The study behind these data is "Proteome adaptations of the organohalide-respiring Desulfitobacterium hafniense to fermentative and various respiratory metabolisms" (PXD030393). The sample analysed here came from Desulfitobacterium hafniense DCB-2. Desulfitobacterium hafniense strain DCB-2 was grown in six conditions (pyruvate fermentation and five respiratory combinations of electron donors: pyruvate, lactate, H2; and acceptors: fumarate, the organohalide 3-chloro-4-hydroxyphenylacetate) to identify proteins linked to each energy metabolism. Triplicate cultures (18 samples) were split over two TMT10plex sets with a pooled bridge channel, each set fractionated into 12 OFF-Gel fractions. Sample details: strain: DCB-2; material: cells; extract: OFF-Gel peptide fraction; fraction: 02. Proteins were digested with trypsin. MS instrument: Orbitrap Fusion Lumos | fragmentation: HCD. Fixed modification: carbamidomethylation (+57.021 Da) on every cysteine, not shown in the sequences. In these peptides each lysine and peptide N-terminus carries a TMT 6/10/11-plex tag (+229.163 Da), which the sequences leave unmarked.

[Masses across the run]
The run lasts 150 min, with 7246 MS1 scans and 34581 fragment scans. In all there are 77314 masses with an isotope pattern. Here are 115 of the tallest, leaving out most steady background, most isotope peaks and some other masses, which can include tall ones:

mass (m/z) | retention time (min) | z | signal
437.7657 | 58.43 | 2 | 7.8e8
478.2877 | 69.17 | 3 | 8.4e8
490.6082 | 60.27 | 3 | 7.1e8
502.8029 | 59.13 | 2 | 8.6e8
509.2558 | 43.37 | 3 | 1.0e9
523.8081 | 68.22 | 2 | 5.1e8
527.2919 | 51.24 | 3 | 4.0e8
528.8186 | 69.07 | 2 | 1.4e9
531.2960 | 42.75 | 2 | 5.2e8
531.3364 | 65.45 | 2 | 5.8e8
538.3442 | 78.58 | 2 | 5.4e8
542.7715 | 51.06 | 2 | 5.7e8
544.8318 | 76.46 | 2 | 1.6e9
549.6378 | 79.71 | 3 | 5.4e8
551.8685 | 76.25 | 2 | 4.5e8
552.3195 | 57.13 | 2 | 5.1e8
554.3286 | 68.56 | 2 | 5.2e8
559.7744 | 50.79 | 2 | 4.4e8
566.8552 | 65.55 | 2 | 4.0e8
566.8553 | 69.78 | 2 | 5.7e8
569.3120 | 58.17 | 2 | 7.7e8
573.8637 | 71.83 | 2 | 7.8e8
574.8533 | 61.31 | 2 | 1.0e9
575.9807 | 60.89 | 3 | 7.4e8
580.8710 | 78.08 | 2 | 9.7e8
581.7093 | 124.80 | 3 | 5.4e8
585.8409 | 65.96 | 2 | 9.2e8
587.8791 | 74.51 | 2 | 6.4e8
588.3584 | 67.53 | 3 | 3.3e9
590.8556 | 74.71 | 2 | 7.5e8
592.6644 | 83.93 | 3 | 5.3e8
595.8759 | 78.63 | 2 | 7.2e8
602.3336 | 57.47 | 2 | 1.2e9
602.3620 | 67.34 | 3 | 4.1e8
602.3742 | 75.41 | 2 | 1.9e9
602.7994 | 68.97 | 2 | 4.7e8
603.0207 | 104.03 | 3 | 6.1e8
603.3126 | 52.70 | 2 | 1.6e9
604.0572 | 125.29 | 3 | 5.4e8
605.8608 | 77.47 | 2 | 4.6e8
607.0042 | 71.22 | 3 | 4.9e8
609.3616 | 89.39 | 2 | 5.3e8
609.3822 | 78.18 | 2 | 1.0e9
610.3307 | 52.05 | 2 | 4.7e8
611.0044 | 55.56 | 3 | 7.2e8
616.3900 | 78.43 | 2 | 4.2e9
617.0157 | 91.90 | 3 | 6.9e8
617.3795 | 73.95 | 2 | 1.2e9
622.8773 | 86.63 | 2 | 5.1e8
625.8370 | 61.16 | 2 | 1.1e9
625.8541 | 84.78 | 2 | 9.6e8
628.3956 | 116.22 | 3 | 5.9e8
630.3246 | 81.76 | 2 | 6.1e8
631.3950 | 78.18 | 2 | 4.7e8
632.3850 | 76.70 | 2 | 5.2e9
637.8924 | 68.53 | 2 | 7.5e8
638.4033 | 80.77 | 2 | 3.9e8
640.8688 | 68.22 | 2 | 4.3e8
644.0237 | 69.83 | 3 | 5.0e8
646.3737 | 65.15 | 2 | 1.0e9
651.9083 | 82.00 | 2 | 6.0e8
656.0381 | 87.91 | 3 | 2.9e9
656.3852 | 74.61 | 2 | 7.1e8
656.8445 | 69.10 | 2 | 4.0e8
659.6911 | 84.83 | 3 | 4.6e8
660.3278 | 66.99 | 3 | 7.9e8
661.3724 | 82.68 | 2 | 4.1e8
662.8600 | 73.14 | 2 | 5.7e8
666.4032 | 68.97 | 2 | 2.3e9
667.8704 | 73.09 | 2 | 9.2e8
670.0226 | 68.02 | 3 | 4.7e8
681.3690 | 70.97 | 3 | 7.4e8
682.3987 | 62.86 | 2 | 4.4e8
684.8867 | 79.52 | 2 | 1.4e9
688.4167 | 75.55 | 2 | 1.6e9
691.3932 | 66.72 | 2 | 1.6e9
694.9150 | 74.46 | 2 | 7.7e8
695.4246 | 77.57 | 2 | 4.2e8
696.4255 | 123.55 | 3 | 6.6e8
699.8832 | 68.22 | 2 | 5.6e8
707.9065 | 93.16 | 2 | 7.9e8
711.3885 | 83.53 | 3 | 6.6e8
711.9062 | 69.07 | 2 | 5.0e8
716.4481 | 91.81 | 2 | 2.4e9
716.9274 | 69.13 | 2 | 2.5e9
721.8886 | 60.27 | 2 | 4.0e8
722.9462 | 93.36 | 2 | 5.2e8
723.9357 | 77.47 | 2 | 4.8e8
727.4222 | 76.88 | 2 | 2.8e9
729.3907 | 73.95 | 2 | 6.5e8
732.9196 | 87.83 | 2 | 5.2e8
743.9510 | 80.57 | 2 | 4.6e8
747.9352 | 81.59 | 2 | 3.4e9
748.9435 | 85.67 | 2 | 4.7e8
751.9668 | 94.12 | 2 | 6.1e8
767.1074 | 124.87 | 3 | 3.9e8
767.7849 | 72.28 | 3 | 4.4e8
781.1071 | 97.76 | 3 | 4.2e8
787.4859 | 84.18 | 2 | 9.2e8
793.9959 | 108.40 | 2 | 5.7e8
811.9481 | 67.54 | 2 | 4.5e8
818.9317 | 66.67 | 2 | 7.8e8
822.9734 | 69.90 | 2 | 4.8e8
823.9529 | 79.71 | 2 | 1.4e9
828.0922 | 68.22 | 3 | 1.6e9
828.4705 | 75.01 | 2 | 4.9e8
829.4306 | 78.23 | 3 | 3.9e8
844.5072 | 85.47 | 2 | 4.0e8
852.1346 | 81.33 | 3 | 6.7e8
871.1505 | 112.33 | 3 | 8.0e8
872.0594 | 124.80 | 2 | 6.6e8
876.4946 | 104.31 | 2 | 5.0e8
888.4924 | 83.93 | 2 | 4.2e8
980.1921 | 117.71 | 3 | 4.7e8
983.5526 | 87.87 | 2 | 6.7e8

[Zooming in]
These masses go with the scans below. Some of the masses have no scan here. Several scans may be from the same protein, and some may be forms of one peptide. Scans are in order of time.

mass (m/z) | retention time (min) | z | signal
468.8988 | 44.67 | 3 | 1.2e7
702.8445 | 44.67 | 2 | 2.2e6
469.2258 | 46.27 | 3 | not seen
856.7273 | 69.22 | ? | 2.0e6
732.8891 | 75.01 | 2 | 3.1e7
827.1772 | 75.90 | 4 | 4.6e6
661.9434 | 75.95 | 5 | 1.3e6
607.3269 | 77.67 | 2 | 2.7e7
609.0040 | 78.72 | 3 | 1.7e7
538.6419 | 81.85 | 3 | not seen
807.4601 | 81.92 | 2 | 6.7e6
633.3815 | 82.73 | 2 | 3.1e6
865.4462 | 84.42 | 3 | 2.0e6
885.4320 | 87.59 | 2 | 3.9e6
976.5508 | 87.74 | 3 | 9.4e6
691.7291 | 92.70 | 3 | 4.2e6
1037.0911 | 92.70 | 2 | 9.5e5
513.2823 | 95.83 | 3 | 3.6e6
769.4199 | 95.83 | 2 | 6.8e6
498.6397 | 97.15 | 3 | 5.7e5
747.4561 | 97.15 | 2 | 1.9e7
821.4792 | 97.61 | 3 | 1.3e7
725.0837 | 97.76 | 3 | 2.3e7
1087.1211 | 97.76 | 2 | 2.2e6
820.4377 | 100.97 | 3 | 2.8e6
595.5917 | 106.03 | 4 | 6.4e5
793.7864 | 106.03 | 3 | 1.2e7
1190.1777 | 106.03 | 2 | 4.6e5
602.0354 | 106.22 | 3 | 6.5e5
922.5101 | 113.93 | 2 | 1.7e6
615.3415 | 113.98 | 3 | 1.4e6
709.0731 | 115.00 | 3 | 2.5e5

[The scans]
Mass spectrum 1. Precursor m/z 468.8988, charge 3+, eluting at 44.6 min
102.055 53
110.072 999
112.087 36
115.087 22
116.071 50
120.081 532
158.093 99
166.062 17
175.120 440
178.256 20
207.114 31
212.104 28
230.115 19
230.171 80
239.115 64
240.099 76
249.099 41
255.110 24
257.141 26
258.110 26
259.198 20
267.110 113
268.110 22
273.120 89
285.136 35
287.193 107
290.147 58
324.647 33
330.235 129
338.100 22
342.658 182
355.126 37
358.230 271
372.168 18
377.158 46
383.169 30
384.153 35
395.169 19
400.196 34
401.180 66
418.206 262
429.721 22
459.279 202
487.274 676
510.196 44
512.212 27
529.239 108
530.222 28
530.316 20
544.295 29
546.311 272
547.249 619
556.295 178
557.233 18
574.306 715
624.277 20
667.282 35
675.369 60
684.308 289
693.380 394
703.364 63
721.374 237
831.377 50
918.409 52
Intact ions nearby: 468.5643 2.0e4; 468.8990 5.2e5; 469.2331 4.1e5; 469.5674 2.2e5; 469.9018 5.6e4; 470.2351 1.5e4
Proposed peptide: GAESFHEQDR
Est. probability: 99%
Other candidates: none
Fragment matches:
y1 175.120
y2 290.147
y3 418.206
y4 547.249
y5 684.308
y5^2+ 342.658
y6 831.377
y7 918.409
b1 287.193
b2 358.230
b3 487.274
b4 574.306
b5 721.374
b6^2+ 429.721
y1-17 158.093
y2-17 273.120
y3-18 400.196
y3-17 401.180
y4-18 529.239
y4-17 530.222
y5-17 667.282
b4-18 556.295
b5-18 703.364
a1 259.198
a2 330.235
a3 459.279
a4 546.311
a5 693.380
int EQ-28 230.115
int HE-28 239.115
int EQ-18 240.099
int HE-18 249.099
int FH-28 257.141
int EQ 258.110
int HE 267.110
int FH 285.136
int SFH 372.168
int HEQ-18 377.158
int HEQ 395.169
int HEQD 510.196
imm. E 102.055
imm. H 110.072
imm. R-17 112.087
imm. F 120.081
tag ion 230.171

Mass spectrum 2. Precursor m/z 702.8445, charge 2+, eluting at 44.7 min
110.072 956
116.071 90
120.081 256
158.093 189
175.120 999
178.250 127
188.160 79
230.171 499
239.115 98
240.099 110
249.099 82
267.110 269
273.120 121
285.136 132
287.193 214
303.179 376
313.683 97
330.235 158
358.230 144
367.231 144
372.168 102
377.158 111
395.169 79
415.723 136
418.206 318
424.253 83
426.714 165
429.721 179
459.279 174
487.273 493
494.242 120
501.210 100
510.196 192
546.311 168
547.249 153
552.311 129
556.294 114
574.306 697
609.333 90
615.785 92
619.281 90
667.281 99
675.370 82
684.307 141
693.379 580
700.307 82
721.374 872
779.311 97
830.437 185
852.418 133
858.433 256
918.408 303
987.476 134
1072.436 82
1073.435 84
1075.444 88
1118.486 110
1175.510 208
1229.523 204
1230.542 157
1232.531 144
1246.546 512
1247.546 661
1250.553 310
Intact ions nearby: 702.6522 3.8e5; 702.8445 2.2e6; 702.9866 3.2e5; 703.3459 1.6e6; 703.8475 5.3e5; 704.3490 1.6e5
The same neutral mass as scan 1, in a different charge state and at about the same time. Recurring here: that scan's b4, b5, b6^2+, y1, y3, y4, y5 and y7.
Proposed peptide: GAESFHEQDR
Est. probability: 99%
Other candidates: none
Fragment matches:
y1 175.120
y3 418.206
y4 547.249
y5 684.307
y7 918.408
y9 1118.486
b1 287.193
b2 358.230
b3 487.273
b4 574.306
b5 721.374
b6 858.433
b6^2+ 429.721
b7 987.476
b7^2+ 494.242
b9^2+ 615.785
y1-17 158.093
y2-17 273.120
y5-17 667.281
b4-18 556.294
a2 330.235
a3 459.279
a4 546.311
a5 693.379
a6 830.437
int HE-28 239.115
int HE-18 249.099
int HE 267.110
int FH 285.136
int SFH 372.168
int HEQ-18 377.158
int HEQ 395.169
int ESFH 501.210
int HEQD 510.196
imm. H 110.072
imm. F 120.081
tag ion 230.171

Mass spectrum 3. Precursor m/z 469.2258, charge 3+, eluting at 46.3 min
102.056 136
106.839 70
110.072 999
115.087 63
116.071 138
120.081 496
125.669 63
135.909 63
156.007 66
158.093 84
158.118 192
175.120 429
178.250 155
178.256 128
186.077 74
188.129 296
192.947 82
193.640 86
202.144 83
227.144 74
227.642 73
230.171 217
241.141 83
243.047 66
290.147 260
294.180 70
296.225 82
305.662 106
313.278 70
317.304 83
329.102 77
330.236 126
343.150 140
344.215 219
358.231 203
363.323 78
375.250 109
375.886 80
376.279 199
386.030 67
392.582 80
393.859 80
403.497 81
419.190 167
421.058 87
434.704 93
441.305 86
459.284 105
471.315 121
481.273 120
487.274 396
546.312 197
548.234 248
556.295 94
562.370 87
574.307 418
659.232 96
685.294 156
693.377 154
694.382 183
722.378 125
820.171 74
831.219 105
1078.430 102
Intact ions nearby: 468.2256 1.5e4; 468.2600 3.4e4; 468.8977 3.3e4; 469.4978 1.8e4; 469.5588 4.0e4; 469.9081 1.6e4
Compared with scan 1, the neutral mass is about 0.98 Da heavier. Shared peaks include that scan's b2, b3, b4, y1 and y2. Shifted by that mass, divided by the ion's charge: scan 1's y3 to 419.190, y4 to 548.234, y5 to 685.294, y5^2+ to 343.150.
Proposed peptide: GAESFHEQ(deam)DR
Est. probability: 99%
Other candidates: none
Fragment matches:
y1 175.120
y2 290.147
y3 419.190
y4 548.234
y5 685.294
y5^2+ 343.150
b2 358.231
b3 487.274
b4 574.307
y1-17 158.093
b4-18 556.295
a2 330.236
a4 546.312
imm. E 102.056
imm. H 110.072
imm. F 120.081
tag ion 230.171

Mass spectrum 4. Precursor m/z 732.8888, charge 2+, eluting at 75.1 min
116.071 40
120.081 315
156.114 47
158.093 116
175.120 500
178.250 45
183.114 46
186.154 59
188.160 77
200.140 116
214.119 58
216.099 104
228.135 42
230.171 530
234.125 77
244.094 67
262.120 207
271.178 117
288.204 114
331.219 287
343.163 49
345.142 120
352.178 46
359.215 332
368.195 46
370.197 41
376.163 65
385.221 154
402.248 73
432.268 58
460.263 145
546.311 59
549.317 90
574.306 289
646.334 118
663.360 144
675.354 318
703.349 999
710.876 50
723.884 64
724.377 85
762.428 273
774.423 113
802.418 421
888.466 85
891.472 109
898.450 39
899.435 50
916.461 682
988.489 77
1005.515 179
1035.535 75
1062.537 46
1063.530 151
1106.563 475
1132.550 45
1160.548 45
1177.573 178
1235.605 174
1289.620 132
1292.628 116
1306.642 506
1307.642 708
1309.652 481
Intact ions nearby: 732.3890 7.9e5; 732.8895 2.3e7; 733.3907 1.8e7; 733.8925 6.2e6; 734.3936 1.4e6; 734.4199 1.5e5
Proposed peptide: ETNEVNFNIR
Est. probability: 99%
Other candidates: none
Fragment matches:
y1 175.120
y2 288.204
y3 402.248
y4 549.317
y5 663.360
y6 762.428
y7 891.472
y8 1005.515
y9 1106.563
b1 359.215
b2 460.263
b3 574.306
b4 703.349
b5 802.418
b6 916.461
b7 1063.530
b8 1177.573
y1-17 158.093
y2-17 271.178
y3-17 385.221
y5-17 646.334
y8-17 988.489
b6-18 898.450
b6-17 899.435
b8-17 1160.548
a1 331.219
a2 432.268
a3 546.311
a4 675.354
a5 774.423
a6 888.466
a7 1035.535
precursor-18^2+ 723.884
precursor-17^2+ 724.377
int NI-28 200.140
int VN 214.119
int TN 216.099
int NI 228.135
int NF-28 234.125
int NE 244.094
int NF 262.120
int NEV 343.163
int TNE 345.142
int NFN 376.163
imm. F 120.081
tag ion 230.171

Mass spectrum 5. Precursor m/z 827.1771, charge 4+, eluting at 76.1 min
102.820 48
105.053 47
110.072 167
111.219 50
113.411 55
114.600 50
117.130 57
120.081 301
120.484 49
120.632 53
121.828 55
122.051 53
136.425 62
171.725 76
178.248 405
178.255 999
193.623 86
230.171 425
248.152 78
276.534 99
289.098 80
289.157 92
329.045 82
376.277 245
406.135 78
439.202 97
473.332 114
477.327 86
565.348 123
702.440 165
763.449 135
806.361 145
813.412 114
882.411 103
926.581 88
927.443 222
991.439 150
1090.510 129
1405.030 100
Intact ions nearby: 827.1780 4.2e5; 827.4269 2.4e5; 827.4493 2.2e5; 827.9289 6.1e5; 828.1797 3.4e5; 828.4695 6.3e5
Proposed peptide: AM(ox)EDNANVPEEAFHYEGPKPQTK
Est. probability: 90%
Other candidates: none
Fragment matches:
y1 376.277
y2 477.327
y4 702.440
b5 806.361
b7 991.439
b8 1090.510
b7-64 927.443
imm. H 110.072
imm. F 120.081
tag ion 230.171

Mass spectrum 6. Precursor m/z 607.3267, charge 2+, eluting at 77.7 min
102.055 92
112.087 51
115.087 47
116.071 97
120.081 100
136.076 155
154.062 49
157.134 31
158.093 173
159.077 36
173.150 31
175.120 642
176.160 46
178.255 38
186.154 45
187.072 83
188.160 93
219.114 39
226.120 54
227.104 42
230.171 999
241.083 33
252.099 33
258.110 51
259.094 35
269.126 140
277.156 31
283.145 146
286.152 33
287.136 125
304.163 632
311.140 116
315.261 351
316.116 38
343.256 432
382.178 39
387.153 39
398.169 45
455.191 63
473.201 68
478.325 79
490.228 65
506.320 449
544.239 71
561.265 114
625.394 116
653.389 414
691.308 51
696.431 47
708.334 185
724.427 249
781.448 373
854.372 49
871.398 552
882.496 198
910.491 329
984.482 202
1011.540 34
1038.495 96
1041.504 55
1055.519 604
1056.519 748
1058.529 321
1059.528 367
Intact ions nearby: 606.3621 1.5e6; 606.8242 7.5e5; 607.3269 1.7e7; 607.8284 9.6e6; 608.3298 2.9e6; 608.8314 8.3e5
Proposed peptide: IYFAGEER
Est. probability: 99%
Other candidates: none
Fragment matches:
y1 175.120
y2 304.163
y4 490.228
y5 561.265
y6 708.334
y7 871.398
b1 343.256
b2 506.320
b3 653.389
b4 724.427
b5 781.448
b6 910.491
y1-17 158.093
y2-18 286.152
y2-17 287.136
y4-17 473.201
y5-17 544.239
y6-17 691.308
y7-17 854.372
a1 315.261
a2 478.325
a3 625.394
a4 696.431
a6 882.496
int GE-28 159.077
int GE 187.072
int FA 219.114
int EE-18 241.083
int AGE 258.110
int EE 259.094
int YF-28 283.145
int YF 311.140
int GEE 316.116
int YFA 382.178
int AGEE 387.153
imm. E 102.055
imm. R-17 112.087
imm. F 120.081
imm. Y 136.076
tag ion 230.171

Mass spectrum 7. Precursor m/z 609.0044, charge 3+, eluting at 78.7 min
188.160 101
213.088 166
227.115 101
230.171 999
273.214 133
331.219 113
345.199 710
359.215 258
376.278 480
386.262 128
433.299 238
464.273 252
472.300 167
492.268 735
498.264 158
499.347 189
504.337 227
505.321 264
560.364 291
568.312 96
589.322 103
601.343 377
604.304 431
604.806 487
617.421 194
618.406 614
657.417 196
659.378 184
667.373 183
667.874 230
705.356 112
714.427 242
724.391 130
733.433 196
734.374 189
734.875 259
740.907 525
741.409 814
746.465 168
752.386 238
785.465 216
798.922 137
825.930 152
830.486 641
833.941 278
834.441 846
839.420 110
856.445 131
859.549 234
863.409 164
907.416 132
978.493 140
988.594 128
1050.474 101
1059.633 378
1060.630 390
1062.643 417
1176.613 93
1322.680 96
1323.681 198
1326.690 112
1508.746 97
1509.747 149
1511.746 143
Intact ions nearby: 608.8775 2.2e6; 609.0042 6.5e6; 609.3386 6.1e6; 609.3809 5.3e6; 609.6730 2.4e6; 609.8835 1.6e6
Proposed peptide: DFPYSRPDLEK
Est. probability: 99%
Other candidates: none
Fragment matches:
y1 376.278
y2 505.321
y3 618.406
y4 733.433
y5 830.486
y9^2+ 667.373
y10^2+ 740.907
b1 345.199
b2 492.268
b3 589.322
b4 752.386
b5 839.420
b6^2+ 498.264
b8^2+ 604.304
b4-18 734.374
b6-17 978.493
a2 464.273
a4 724.391
tag ion 230.171
b8^2+ isotope 604.806
y9^2+ isotope 667.874
y10^2+ isotope 741.409

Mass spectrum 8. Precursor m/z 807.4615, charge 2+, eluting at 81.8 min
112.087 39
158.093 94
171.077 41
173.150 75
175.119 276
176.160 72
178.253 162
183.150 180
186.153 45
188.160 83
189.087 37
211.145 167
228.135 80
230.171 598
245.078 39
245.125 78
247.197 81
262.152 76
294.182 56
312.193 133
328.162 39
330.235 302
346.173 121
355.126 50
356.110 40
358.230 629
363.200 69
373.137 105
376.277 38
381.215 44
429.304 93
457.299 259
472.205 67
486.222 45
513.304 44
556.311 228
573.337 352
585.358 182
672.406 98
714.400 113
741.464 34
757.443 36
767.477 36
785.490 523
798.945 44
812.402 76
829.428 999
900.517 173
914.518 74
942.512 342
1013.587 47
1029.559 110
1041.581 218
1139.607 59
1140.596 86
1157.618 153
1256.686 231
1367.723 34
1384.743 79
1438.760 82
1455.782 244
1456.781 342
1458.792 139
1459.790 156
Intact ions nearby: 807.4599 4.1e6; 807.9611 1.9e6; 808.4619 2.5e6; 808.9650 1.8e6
Proposed peptide: QVQEDIVPLTSR
Est. probability: 99%
Other candidates: none
Fragment matches:
y1 175.119
y2 262.152
y3 363.200
y5 573.337
y6 672.406
y7 785.490
y8 900.517
y9 1029.559
y10 1157.618
y11 1256.686
b1 358.230
b2 457.299
b3 585.358
b4 714.400
b5 829.428
b6 942.512
b7 1041.581
y1-17 158.093
y2-17 245.125
y3-17 346.173
y5-17 556.311
y7-18 767.477
y10-18 1139.607
y10-17 1140.596
b5-17 812.402
a1 330.235
a2 429.304
a6 914.518
a7 1013.587
precursor-17^2+ 798.945
int TS-18 171.077
int PL-28 183.150
int TS 189.087
int PL 211.145
int VQ 228.135
int ED 245.078
int PLT-18 294.182
int PLT 312.193
int QED-18 355.126
int QED 373.137
int VQED 472.205
int QEDI 486.222
imm. R-17 112.087
tag ion 230.171

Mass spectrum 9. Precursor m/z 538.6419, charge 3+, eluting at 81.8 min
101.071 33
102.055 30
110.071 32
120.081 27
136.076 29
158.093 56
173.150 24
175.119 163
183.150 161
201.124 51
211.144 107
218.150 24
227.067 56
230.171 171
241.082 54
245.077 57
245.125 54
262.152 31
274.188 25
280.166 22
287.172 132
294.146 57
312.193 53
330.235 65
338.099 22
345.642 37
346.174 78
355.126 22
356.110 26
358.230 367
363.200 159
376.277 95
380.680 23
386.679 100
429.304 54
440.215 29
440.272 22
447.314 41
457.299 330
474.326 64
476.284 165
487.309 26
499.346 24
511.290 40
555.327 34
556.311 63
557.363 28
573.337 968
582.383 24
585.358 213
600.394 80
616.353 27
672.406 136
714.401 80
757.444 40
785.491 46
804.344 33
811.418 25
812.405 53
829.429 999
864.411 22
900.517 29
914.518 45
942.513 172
Same neutral mass as scan 8, at another charge and at about the same time. The peaks in common include scan 8's b6, y1, y2, y3, y5, y6, y7 and y8.
Proposed peptide: QVQEDIVPLTSR
Est. probability: 99%
Other candidates: none
Fragment matches:
y1 175.119
y2 262.152
y3 363.200
y4 476.284
y5 573.337
y5^2+ 287.172
y6 672.406
y7 785.491
y8 900.517
b1 358.230
b2 457.299
b3 585.358
b4 714.401
b5 829.429
b6 942.513
y1-17 158.093
y2-17 245.125
y3-17 346.174
y5-18 555.327
y5-17 556.311
b2-17 440.272
b5-18 811.418
b5-17 812.405
a1 330.235
a2 429.304
a3 557.363
a6 914.518
int PL-28 183.150
int PL 211.144
int ED-18 227.067
int ED 245.077
int PLT 312.193
imm. Q 101.071
imm. E 102.055
tag ion 230.171

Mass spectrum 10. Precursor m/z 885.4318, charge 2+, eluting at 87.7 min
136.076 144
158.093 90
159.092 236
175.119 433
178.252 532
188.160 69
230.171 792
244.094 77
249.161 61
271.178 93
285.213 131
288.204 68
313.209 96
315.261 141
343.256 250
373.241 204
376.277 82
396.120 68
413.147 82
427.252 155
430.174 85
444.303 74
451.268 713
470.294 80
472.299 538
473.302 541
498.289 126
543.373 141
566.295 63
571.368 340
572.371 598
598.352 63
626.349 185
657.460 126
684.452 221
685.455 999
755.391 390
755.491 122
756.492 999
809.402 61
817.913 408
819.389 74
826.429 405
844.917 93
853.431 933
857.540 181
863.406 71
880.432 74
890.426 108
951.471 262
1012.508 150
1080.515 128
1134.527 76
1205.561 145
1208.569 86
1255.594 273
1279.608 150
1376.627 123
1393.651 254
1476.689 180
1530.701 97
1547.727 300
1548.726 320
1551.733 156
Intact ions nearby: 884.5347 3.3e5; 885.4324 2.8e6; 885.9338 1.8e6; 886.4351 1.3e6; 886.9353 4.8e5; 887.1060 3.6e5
Proposed peptide: M(ox)NAQEAWQDYLR
Est. probability: 99%
Other candidates: none
Fragment matches:
y1 175.119
y2 288.204
y3 451.268
y4 566.295
y6 880.432
y7 951.471
y8 1080.515
y9 1208.569
y10 1279.608
y11 1393.651
b5 819.389
b6 890.426
y1-17 158.093
y2-17 271.178
y6-17 863.406
y11-17 1376.627
b2-64 427.252
b3-64 498.289
b4-64 626.349
b5-64 755.391
b6-64 826.429
b7-64 1012.508
b9-64 1255.594
precursor-64^2+ 853.431
int WQD 430.174
imm. Y 136.076
imm. W 159.092
tag ion 230.171

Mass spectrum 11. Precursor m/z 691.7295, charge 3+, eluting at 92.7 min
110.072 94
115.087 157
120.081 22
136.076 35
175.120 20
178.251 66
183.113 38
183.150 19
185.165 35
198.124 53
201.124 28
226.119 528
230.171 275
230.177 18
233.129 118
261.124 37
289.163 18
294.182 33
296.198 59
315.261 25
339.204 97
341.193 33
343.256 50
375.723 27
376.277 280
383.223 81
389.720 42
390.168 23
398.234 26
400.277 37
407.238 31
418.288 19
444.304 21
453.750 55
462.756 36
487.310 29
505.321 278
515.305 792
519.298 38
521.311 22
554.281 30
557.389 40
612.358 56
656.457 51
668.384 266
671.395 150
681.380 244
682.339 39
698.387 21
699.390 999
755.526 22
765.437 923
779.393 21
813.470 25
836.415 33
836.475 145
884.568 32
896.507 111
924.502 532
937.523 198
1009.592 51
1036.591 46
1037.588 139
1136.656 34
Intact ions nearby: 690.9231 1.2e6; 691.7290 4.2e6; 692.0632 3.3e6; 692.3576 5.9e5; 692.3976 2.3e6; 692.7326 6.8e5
Proposed peptide: LGDPSPQLVTAPYEK
Est. probability: 99%
Other candidates: none
Fragment matches:
y1 376.277
y2 505.321
y3 668.384
y4 765.437
y4^2+ 383.223
y5 836.475
y6 937.523
y7 1036.591
b1 343.256
b2 400.277
b3 515.305
b4 612.358
b5 699.390
b7 924.502
b8 1037.588
b9 1136.656
b5-18 681.380
a1 315.261
a3 487.310
a5 671.395
a7 896.507
a8 1009.592
int VT-18 183.113
int PQ-28 198.124
int VT 201.124
int PQ 226.119
int PY-28 233.129
int PY 261.124
int PQL 339.204
int PYE 390.168
imm. Y 136.076
tag ion 230.171

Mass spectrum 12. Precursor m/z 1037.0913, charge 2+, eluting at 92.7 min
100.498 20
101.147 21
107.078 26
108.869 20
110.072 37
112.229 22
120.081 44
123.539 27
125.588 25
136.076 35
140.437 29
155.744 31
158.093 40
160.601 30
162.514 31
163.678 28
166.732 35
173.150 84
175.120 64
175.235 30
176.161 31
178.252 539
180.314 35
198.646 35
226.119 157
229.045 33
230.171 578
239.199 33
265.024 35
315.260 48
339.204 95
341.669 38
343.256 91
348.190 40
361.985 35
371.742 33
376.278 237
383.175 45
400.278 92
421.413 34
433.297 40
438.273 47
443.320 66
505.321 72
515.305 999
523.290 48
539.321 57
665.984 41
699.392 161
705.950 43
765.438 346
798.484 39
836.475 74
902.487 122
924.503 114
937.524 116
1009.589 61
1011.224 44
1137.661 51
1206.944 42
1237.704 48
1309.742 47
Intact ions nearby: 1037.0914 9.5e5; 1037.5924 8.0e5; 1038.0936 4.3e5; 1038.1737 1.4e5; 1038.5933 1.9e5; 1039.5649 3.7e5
The same neutral mass as scan 11, at another charge and at about the same time. Recurring here: scan 11's b3, b5, b7, y1, y2, y4, y5 and y6.
Proposed peptide: LGDPSPQLVTAPYEK
Est. probability: 99%
Other candidates: none
Fragment matches:
y1 376.278
y2 505.321
y4 765.438
y5 836.475
y6 937.524
b1 343.256
b2 400.278
b3 515.305
b5 699.392
b7 924.503
b10 1237.704
a1 315.260
int PQ 226.119
int PQL 339.204
int PQLV 438.273
int PSPQL 523.290
int PQLVT 539.321
imm. Y 136.076
tag ion 230.171

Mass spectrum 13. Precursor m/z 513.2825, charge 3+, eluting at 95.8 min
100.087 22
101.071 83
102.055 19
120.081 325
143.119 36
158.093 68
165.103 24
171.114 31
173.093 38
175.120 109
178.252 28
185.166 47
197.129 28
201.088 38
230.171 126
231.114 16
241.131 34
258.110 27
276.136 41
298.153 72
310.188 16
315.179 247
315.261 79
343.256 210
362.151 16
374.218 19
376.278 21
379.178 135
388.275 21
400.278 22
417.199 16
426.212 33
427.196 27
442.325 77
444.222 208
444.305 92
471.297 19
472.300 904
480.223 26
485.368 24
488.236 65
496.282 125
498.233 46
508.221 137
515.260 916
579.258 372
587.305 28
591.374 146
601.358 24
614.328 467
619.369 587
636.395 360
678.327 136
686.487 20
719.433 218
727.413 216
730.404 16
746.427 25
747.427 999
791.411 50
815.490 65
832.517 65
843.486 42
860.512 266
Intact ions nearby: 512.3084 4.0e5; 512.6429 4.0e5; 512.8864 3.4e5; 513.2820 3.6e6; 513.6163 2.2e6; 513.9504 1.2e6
Proposed peptide: LEFQLVAEGM(ox)R
Est. probability: 99%
Other candidates: none
Fragment matches:
y1 175.120
y3 379.178
y4 508.221
y5 579.258
y6 678.327
y7 791.411
b1 343.256
b2 472.300
b3 619.369
b4 747.427
b5 860.512
y1-17 158.093
y3-64 315.179
y3-17 362.151
y4-64 444.222
y5-64 515.260
y6-64 614.328
y7-64 727.413
b3-18 601.358
b4-17 730.404
b5-17 843.486
a1 315.261
a2 444.305
a3 591.374
a4 719.433
a5 832.517
int VA-28 143.119
int VA 171.114
int AE-28 173.093
int AE 201.088
int AEG 258.110
int FQ 276.136
imm. Q 101.071
imm. E 102.055
imm. F 120.081
tag ion 230.171

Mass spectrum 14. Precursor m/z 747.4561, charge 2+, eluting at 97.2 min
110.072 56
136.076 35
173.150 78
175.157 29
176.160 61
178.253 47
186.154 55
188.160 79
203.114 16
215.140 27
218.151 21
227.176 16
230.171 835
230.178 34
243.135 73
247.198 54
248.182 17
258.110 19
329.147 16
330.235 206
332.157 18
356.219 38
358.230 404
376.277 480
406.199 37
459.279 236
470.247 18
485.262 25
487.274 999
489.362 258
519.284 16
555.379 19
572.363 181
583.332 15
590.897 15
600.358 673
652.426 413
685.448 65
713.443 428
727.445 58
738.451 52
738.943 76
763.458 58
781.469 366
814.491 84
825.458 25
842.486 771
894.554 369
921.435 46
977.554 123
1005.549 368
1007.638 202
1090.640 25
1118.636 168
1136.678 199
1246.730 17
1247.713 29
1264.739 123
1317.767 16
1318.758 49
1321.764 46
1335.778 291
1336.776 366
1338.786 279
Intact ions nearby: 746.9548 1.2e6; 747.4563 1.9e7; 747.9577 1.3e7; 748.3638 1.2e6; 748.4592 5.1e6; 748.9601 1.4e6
Proposed peptide: QEIIEYLK
Est. probability: 99%
Other candidates: none
Fragment matches:
y1 376.277
y2 489.362
y3 652.426
y4 781.469
y5 894.554
y6 1007.638
y7 1136.678
b1 358.230
b2 487.274
b3 600.358
b4 713.443
b5 842.486
b6 1005.549
b7 1118.636
y4-18 763.458
b2-17 470.247
b3-17 583.332
b5-17 825.458
a1 330.235
a2 459.279
a3 572.363
a4 685.448
a5 814.491
a6 977.554
a7 1090.640
precursor-18^2+ 738.451
precursor-17^2+ 738.943
int EI-28 215.140
int II 227.176
int EI 243.135
int EII 356.219
int IEY 406.199
int EIIE 485.262
int IIEY 519.284
imm. Y 136.076
tag ion 230.171

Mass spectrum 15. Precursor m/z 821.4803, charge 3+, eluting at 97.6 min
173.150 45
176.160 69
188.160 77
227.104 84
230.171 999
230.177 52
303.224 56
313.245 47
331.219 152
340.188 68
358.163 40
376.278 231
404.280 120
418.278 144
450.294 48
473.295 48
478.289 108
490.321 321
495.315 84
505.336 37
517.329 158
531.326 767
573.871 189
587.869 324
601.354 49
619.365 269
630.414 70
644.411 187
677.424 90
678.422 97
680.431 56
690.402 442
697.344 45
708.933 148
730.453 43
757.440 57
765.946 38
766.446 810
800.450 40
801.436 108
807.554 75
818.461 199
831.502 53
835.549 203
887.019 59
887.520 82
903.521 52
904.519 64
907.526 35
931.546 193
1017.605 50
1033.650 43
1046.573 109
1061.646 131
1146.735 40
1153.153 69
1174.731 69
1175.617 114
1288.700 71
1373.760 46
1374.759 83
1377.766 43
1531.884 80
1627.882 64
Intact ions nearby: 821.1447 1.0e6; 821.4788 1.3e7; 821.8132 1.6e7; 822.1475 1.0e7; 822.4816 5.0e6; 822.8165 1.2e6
Proposed peptide: TFKPEIIEDLQAENK
Est. probability: 99%
Other candidates: none
Fragment matches:
y1 376.278
y2 490.321
y3 619.365
y4 690.402
y5 818.461
y6 931.546
y7 1046.573
y8 1175.617
y9 1288.700
y12 1627.882
b1 331.219
b2 478.289
b3 835.549
b3^2+ 418.278
b5 1061.646
b5^2+ 531.326
b6 1174.731
b6^2+ 587.869
b7^2+ 644.411
b8^2+ 708.933
b9 1531.884
b9^2+ 766.446
b11^2+ 887.019
y2-17 473.295
y3-18 601.354
y5-18 800.450
y5-17 801.436
b9-18^2+ 757.440
a1 303.224
a2 450.294
a3 807.554
a5 1033.650
a6 1146.735
int PE 227.104
int PEI 340.188
int IED 358.163
int FK 505.336
int PEIIED 697.344
tag ion 230.171
b11^2+ isotope 887.520

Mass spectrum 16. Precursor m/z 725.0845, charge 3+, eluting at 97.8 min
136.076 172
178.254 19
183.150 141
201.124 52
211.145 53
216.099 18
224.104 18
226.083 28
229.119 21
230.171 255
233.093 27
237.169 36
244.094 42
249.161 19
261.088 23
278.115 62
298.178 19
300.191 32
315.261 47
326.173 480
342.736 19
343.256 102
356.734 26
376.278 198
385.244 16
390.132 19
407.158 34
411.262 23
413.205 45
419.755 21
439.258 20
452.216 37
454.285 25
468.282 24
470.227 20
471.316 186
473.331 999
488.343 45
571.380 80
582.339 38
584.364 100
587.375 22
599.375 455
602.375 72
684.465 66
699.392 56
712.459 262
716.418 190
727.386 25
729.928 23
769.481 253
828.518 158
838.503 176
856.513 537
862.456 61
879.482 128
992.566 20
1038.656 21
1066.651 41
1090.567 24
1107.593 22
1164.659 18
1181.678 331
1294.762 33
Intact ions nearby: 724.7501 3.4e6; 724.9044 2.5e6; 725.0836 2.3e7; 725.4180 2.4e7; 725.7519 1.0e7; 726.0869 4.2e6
Proposed peptide: IQQIGSPIDIYNEPK
Est. probability: 99%
Other candidates: none
Fragment matches:
y1 376.278
y2 473.331
y2^2+ 237.169
y3 602.375
y4 716.418
y5 879.482
y6 992.566
y7 1107.593
b1 343.256
b2 471.316
b3 599.375
b4 712.459
b5 769.481
b6 856.513
b8 1066.651
b9 1181.678
b10 1294.762
y3-18 584.364
y4-17 699.392
y5-17 862.456
y7-17 1090.567
b2-17 454.285
b6-18 838.503
b9-17 1164.659
a1 315.261
a3 571.380
a4 684.465
a6 828.518
a8 1038.656
int PI-28 183.150
int ID-28 201.124
int PI 211.145
int NE-28 216.099
int NE-18 226.083
int ID 229.119
int NE 244.094
int YN 278.115
int SPI 298.178
int PID 326.173
int YNE 407.158
int SPID 413.205
int PIDI 439.258
imm. Y 136.076
tag ion 230.171

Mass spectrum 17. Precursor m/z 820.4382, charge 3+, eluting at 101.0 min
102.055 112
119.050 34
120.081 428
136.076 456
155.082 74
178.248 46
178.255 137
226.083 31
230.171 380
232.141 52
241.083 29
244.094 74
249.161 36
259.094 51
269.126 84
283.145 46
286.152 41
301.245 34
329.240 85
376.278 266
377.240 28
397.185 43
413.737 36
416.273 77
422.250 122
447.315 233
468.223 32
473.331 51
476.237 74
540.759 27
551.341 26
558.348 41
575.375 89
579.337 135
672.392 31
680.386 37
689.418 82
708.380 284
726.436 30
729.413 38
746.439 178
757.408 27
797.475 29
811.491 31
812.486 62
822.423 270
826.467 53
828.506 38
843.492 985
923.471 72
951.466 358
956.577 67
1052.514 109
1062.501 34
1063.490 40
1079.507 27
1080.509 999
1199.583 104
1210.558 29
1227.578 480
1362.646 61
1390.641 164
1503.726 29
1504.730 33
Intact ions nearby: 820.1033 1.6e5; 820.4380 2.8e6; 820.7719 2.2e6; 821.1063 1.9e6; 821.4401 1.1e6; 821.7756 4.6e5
Proposed peptide: VSYENEEFYLLPGNQAK
Est. probability: 99%
Other candidates: none
Fragment matches:
y1 376.278
y2 447.315
y3 575.375
y4 689.418
y5 746.439
y6 843.492
y6^2+ 422.250
y7 956.577
b1 329.240
b2 416.273
b3 579.337
b4 708.380
b5 822.423
b6 951.466
b7 1080.509
b8 1227.578
b9 1390.641
b10 1503.726
y3-17 558.348
y4-17 672.392
y5-17 729.413
y6-17 826.467
y6-17^2+ 413.737
b7-18 1062.501
b7-17 1063.490
b8-17 1210.558
a1 301.245
a3 551.341
a4 680.386
a6 923.471
a7 1052.514
a8 1199.583
a9 1362.646
int PG 155.082
int EN-18 226.083
int EE-18 241.083
int EN 244.094
int EE 259.094
int PGN 269.126
int PGNQ 397.185
int PGNQA 468.223
imm. E 102.055
imm. F 120.081
imm. Y 136.076
tag ion 230.171
b10 isotope 1504.730

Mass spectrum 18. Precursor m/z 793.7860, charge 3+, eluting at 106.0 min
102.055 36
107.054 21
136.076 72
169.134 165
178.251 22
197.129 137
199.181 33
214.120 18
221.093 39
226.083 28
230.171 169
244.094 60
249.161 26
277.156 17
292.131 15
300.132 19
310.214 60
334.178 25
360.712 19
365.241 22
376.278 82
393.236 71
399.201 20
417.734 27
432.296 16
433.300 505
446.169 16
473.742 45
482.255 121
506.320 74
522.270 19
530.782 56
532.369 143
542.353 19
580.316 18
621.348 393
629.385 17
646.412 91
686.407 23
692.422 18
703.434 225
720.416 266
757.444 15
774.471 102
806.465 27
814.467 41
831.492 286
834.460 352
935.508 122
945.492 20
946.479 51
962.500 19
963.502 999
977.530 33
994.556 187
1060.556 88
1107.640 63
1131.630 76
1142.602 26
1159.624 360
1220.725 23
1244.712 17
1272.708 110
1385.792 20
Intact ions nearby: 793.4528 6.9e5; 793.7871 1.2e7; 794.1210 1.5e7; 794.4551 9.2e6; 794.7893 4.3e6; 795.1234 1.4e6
Proposed peptide: YIDVNEPVIIYGAGNVGK
Est. probability: 99%
Other candidates: none
Fragment matches:
y1 376.278
y2 433.300
y3 532.369
y4 646.412
y5 703.434
y6 774.471
y7 831.492
y8 994.556
y9 1107.640
y10 1220.725
b1 393.236
b2 506.320
b3 621.348
b4 720.416
b5 834.460
b6 963.502
b7 1060.556
b8 1159.624
b9 1272.708
b10 1385.792
y4-17 629.385
y5-17 686.407
y6-17 757.444
y7-17 814.467
y8-17 977.530
b6-18 945.492
b6-17 946.479
b8-17 1142.602
a1 365.241
a4 692.422
a5 806.465
a6 935.508
a8 1131.630
a9 1244.712
int PV-28 169.134
int PV 197.129
int VN 214.120
int YG 221.093
int NE-18 226.083
int NE 244.094
int IY-28 249.161
int IY 277.156
int YGA 292.131
int GAGN 300.132
int PVI 310.214
int IYG 334.178
imm. E 102.055
imm. Y 136.076
tag ion 230.171

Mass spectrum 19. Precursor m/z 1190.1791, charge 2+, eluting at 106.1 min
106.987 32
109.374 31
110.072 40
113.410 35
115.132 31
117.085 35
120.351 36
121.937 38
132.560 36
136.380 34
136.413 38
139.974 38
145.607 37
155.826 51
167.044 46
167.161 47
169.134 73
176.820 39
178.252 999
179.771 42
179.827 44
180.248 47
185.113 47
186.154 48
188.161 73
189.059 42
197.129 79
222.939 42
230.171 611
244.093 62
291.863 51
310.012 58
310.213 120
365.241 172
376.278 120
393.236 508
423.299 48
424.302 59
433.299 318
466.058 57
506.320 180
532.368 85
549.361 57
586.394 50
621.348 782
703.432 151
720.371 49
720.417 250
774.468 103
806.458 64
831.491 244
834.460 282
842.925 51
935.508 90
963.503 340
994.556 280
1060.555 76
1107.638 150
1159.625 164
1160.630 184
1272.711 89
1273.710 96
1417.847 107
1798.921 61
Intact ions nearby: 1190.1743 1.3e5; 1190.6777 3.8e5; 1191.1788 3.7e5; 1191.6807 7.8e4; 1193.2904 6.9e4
The same neutral mass as scan 18, in a different charge state and at about the same time. The peaks in common include scan 18's y1, y2, y3, y5, y6, y7, y8 and y9.
Proposed peptide: YIDVNEPVIIYGAGNVGK
Est. probability: 99%
Other candidates: none
Fragment matches:
y1 376.278
y2 433.299
y3 532.368
y5 703.432
y6 774.468
y7 831.491
y8 994.556
y9 1107.638
b1 393.236
b2 506.320
b3 621.348
b4 720.417
b5 834.460
b6 963.503
b7 1060.555
b8 1159.625
b9 1272.711
a1 365.241
a6 935.508
int PV-28 169.134
int PV 197.129
int NE 244.093
int PVI 310.213
int PVII 423.299
tag ion 230.171
b8 isotope 1160.630
b9 isotope 1273.710

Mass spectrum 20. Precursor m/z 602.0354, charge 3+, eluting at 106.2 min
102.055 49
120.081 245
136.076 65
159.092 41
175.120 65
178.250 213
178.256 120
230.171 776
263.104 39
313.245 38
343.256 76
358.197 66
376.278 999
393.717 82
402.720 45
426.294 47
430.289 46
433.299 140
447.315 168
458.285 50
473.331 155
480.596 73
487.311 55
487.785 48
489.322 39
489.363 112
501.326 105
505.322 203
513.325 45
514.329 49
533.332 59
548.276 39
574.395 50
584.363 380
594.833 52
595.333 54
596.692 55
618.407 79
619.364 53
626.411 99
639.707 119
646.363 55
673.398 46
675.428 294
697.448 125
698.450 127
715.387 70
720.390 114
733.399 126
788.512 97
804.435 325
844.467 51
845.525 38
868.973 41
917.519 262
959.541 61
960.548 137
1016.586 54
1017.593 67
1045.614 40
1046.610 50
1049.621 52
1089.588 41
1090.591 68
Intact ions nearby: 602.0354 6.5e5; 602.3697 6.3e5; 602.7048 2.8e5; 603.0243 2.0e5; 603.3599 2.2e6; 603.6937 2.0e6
Proposed peptide: STVESALVLGLEK
Est. probability: 99%
Other candidates: none
Fragment matches:
y1 376.278
y2 505.322
y3 618.407
y4 675.428
y5 788.512
b4 646.363
b5 733.399
b6 804.435
b7 917.519
b8 1016.586
y2-18 487.311
b5-18 715.387
a3 489.322
imm. E 102.055
tag ion 230.171
b8 isotope 1017.593

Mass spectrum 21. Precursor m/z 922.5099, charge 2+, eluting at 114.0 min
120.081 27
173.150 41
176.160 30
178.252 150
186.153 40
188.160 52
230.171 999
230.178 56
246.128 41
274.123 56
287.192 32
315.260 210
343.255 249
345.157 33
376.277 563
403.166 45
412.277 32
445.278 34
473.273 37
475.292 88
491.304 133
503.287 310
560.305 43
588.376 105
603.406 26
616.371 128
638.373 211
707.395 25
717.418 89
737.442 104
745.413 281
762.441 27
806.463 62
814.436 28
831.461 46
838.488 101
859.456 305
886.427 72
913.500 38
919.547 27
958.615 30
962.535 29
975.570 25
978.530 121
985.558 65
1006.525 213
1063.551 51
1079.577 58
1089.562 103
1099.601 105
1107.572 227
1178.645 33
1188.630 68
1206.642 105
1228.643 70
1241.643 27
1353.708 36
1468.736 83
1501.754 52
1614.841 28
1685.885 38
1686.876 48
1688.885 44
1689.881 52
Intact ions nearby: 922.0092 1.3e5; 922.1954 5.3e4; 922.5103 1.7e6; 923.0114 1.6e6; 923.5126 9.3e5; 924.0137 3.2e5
Proposed peptide: ICLENFTVFDK
Est. probability: 99%
Other candidates: none
Fragment matches:
y1 376.277
y2 491.304
y3 638.373
y4 737.442
y5 838.488
y6 985.558
y7 1099.601
y8 1228.643
y10 1501.754
b1 343.255
b2 503.287
b3 616.371
b4 745.413
b5 859.456
b6 1006.525
b7 1107.572
b8 1206.642
b9 1353.708
b10 1468.736
b7-18 1089.562
b8-18 1188.630
a1 315.260
a2 475.292
a3 588.376
a4 717.418
a5 831.461
a6 978.530
a7 1079.577
a8 1178.645
precursor-18^2+ 913.500
int CL-28 246.128
int CL 274.123
int CLE 403.166
imm. F 120.081
tag ion 230.171
Probable second peptide in the scan: GWSPNDLLENLK [z=2] - b2 473.273, b3 560.305, y3 603.406, b6 886.427, y6 958.615, b9 1241.643

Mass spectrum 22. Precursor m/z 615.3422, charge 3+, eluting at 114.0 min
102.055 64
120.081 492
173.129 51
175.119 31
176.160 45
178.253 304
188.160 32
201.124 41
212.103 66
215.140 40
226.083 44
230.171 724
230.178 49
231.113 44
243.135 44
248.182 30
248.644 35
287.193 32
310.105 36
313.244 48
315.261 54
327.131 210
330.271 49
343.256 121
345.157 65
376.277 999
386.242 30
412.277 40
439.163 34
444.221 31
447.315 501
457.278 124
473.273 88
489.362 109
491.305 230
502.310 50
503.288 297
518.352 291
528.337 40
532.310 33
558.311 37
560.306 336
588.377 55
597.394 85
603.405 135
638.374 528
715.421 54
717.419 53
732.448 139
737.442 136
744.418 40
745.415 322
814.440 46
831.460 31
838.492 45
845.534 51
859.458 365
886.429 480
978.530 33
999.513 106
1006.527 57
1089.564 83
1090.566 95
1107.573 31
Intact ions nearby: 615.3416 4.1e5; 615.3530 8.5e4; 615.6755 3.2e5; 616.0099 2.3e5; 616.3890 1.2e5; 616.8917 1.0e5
Same neutral mass as scan 21, at another charge and at about the same time. Shared peaks include that scan's b5, b6, b7, y1, y2, y3, y4 and y5.
Proposed peptide: ICLENFTVFDK
Est. probability: 99%
Other candidates: none
Fragment matches:
y1 376.277
y2 491.305
y3 638.374
y4 737.442
y5 838.492
b1 343.256
b2 503.288
b4 745.415
b5 859.458
b6 1006.527
b7 1107.573
b7-18 1089.564
a1 315.261
a3 588.377
a4 717.419
a5 831.460
a6 978.530
int TV-28 173.129
int TV 201.124
int LE-28 215.140
int LE 243.135
imm. E 102.055
imm. F 120.081
tag ion 230.171
b7-18 isotope 1090.566
Probable second peptide in the scan: GWSPNDLLENLK [z=3] - b2 473.273, y2 489.362, b3 560.306, y3 603.405, y4 732.448, y5 845.534, b6 886.429, b7 999.513

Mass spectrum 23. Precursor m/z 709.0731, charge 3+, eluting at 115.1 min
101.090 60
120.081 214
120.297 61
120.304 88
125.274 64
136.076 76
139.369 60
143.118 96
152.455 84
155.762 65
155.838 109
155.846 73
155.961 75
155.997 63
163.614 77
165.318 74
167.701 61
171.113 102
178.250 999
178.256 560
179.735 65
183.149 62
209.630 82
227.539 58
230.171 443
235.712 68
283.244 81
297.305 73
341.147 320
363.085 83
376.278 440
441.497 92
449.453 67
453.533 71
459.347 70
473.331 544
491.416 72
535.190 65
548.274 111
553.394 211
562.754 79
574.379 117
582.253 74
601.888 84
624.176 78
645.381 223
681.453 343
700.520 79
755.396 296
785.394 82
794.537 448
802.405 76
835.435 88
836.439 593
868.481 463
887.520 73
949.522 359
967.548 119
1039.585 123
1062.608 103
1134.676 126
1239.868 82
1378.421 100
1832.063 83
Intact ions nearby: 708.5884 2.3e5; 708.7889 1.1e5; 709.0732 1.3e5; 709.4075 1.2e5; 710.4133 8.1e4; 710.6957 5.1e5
Proposed peptide: YQFSIVAAVDEVTPK
Est. probability: 70%
Other candidates: none
Fragment matches:
y1 376.278
y2 473.331
y3 574.379
b4 755.396
b5 868.481
b6 967.548
imm. F 120.081
imm. Y 136.076
tag ion 230.171

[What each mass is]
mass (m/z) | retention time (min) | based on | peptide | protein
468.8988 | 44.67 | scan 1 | GAESFHEQDR | Oligoendopeptidase, M3 family (B8FYP3)
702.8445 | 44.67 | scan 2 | GAESFHEQDR | Oligoendopeptidase, M3 family (B8FYP3)
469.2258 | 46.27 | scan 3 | GAESFHEQ(deam)DR | Oligoendopeptidase, M3 family (B8FYP3)
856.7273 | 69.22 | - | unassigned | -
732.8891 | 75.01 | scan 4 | ETNEVNFNIR | Methyltransferase FkbM family (B8FTU5)
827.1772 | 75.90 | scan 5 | AM(ox)EDNANVPEEAFHYEGPKPQTK | Metal dependent phosphohydrolase (B8FUL4)
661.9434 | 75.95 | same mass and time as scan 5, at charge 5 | AM(ox)EDNANVPEEAFHYEGPKPQTK | Metal dependent phosphohydrolase (B8FUL4)
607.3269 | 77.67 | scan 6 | IYFAGEER | Oligoendopeptidase, M3 family (B8FYP3)
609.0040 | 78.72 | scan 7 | DFPYSRPDLEK | Oligoendopeptidase, M3 family (B8FYP3)
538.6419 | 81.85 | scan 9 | QVQEDIVPLTSR | Oligoendopeptidase, M3 family (B8FYP3)
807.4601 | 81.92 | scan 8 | QVQEDIVPLTSR | Oligoendopeptidase, M3 family (B8FYP3)
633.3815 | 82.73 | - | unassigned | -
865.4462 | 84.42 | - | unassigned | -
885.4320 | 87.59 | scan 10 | M(ox)NAQEAWQDYLR | Oligoendopeptidase, M3 family (B8FYP3)
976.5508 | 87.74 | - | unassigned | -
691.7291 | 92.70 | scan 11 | LGDPSPQLVTAPYEK | Metal dependent phosphohydrolase (B8FUL4)
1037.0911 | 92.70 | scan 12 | LGDPSPQLVTAPYEK | Metal dependent phosphohydrolase (B8FUL4)
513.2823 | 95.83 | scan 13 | LEFQLVAEGM(ox)R | AAA ATPase (B8FVS7)
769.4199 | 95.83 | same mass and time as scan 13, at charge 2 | LEFQLVAEGM(ox)R | AAA ATPase (B8FVS7)
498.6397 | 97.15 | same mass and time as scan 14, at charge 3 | QEIIEYLK | Methyltransferase FkbM family (B8FTU5)
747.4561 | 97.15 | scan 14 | QEIIEYLK | Methyltransferase FkbM family (B8FTU5)
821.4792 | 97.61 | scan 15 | TFKPEIIEDLQAENK | Oligoendopeptidase, M3 family (B8FYP3)
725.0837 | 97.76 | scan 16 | IQQIGSPIDIYNEPK | potA
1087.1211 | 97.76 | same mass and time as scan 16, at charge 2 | IQQIGSPIDIYNEPK | potA
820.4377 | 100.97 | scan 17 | VSYENEEFYLLPGNQAK | AAA ATPase (B8FVS7)
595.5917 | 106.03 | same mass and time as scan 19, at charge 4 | YIDVNEPVIIYGAGNVGK | Methyltransferase FkbM family (B8FTU5)
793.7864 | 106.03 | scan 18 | YIDVNEPVIIYGAGNVGK | Methyltransferase FkbM family (B8FTU5)
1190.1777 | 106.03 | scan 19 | YIDVNEPVIIYGAGNVGK | Methyltransferase FkbM family (B8FTU5)
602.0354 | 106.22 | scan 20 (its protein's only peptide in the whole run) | STVESALVLGLEK | DUF3828 domain-containing protein (B8G253) (rests on one peptide)
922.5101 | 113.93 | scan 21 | ICLENFTVFDK | AAA ATPase (B8FVS7)
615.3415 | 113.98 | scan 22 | ICLENFTVFDK | AAA ATPase (B8FVS7)
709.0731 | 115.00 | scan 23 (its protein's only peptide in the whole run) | YQFSIVAAVDEVTPK (uncertain) | Uncharacterized protein (B8FVC9), if the peptide is right (rests on one peptide)

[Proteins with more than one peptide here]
- Scans 1, 2, 3, 6, 7, 8, 9, 10 and 15: 6 peptides of Oligoendopeptidase, M3 family (Dhaf_2943, B8FYP3). These scans cover residues 5-15, 29-38, 122-136, 150-157, 239-250 and 506-517 of its 564 residues.
- Scans 4, 14, 18 and 19: 3 peptides of Methyltransferase FkbM family (Dhaf_4179, B8FTU5). These scans cover residues 27-44, 109-116 and 271-280 of its 397 residues.
- Scans 5, 11 and 12: 2 peptides of Metal dependent phosphohydrolase (Dhaf_4279, B8FUL4). These scans cover residues 49-63 and 604-626 of its 746 residues.
- Scans 13, 17, 21 and 22: 3 peptides of AAA ATPase (Dhaf_0648, B8FVS7). These scans cover residues 6-16 and 193-220 of its 340 residues.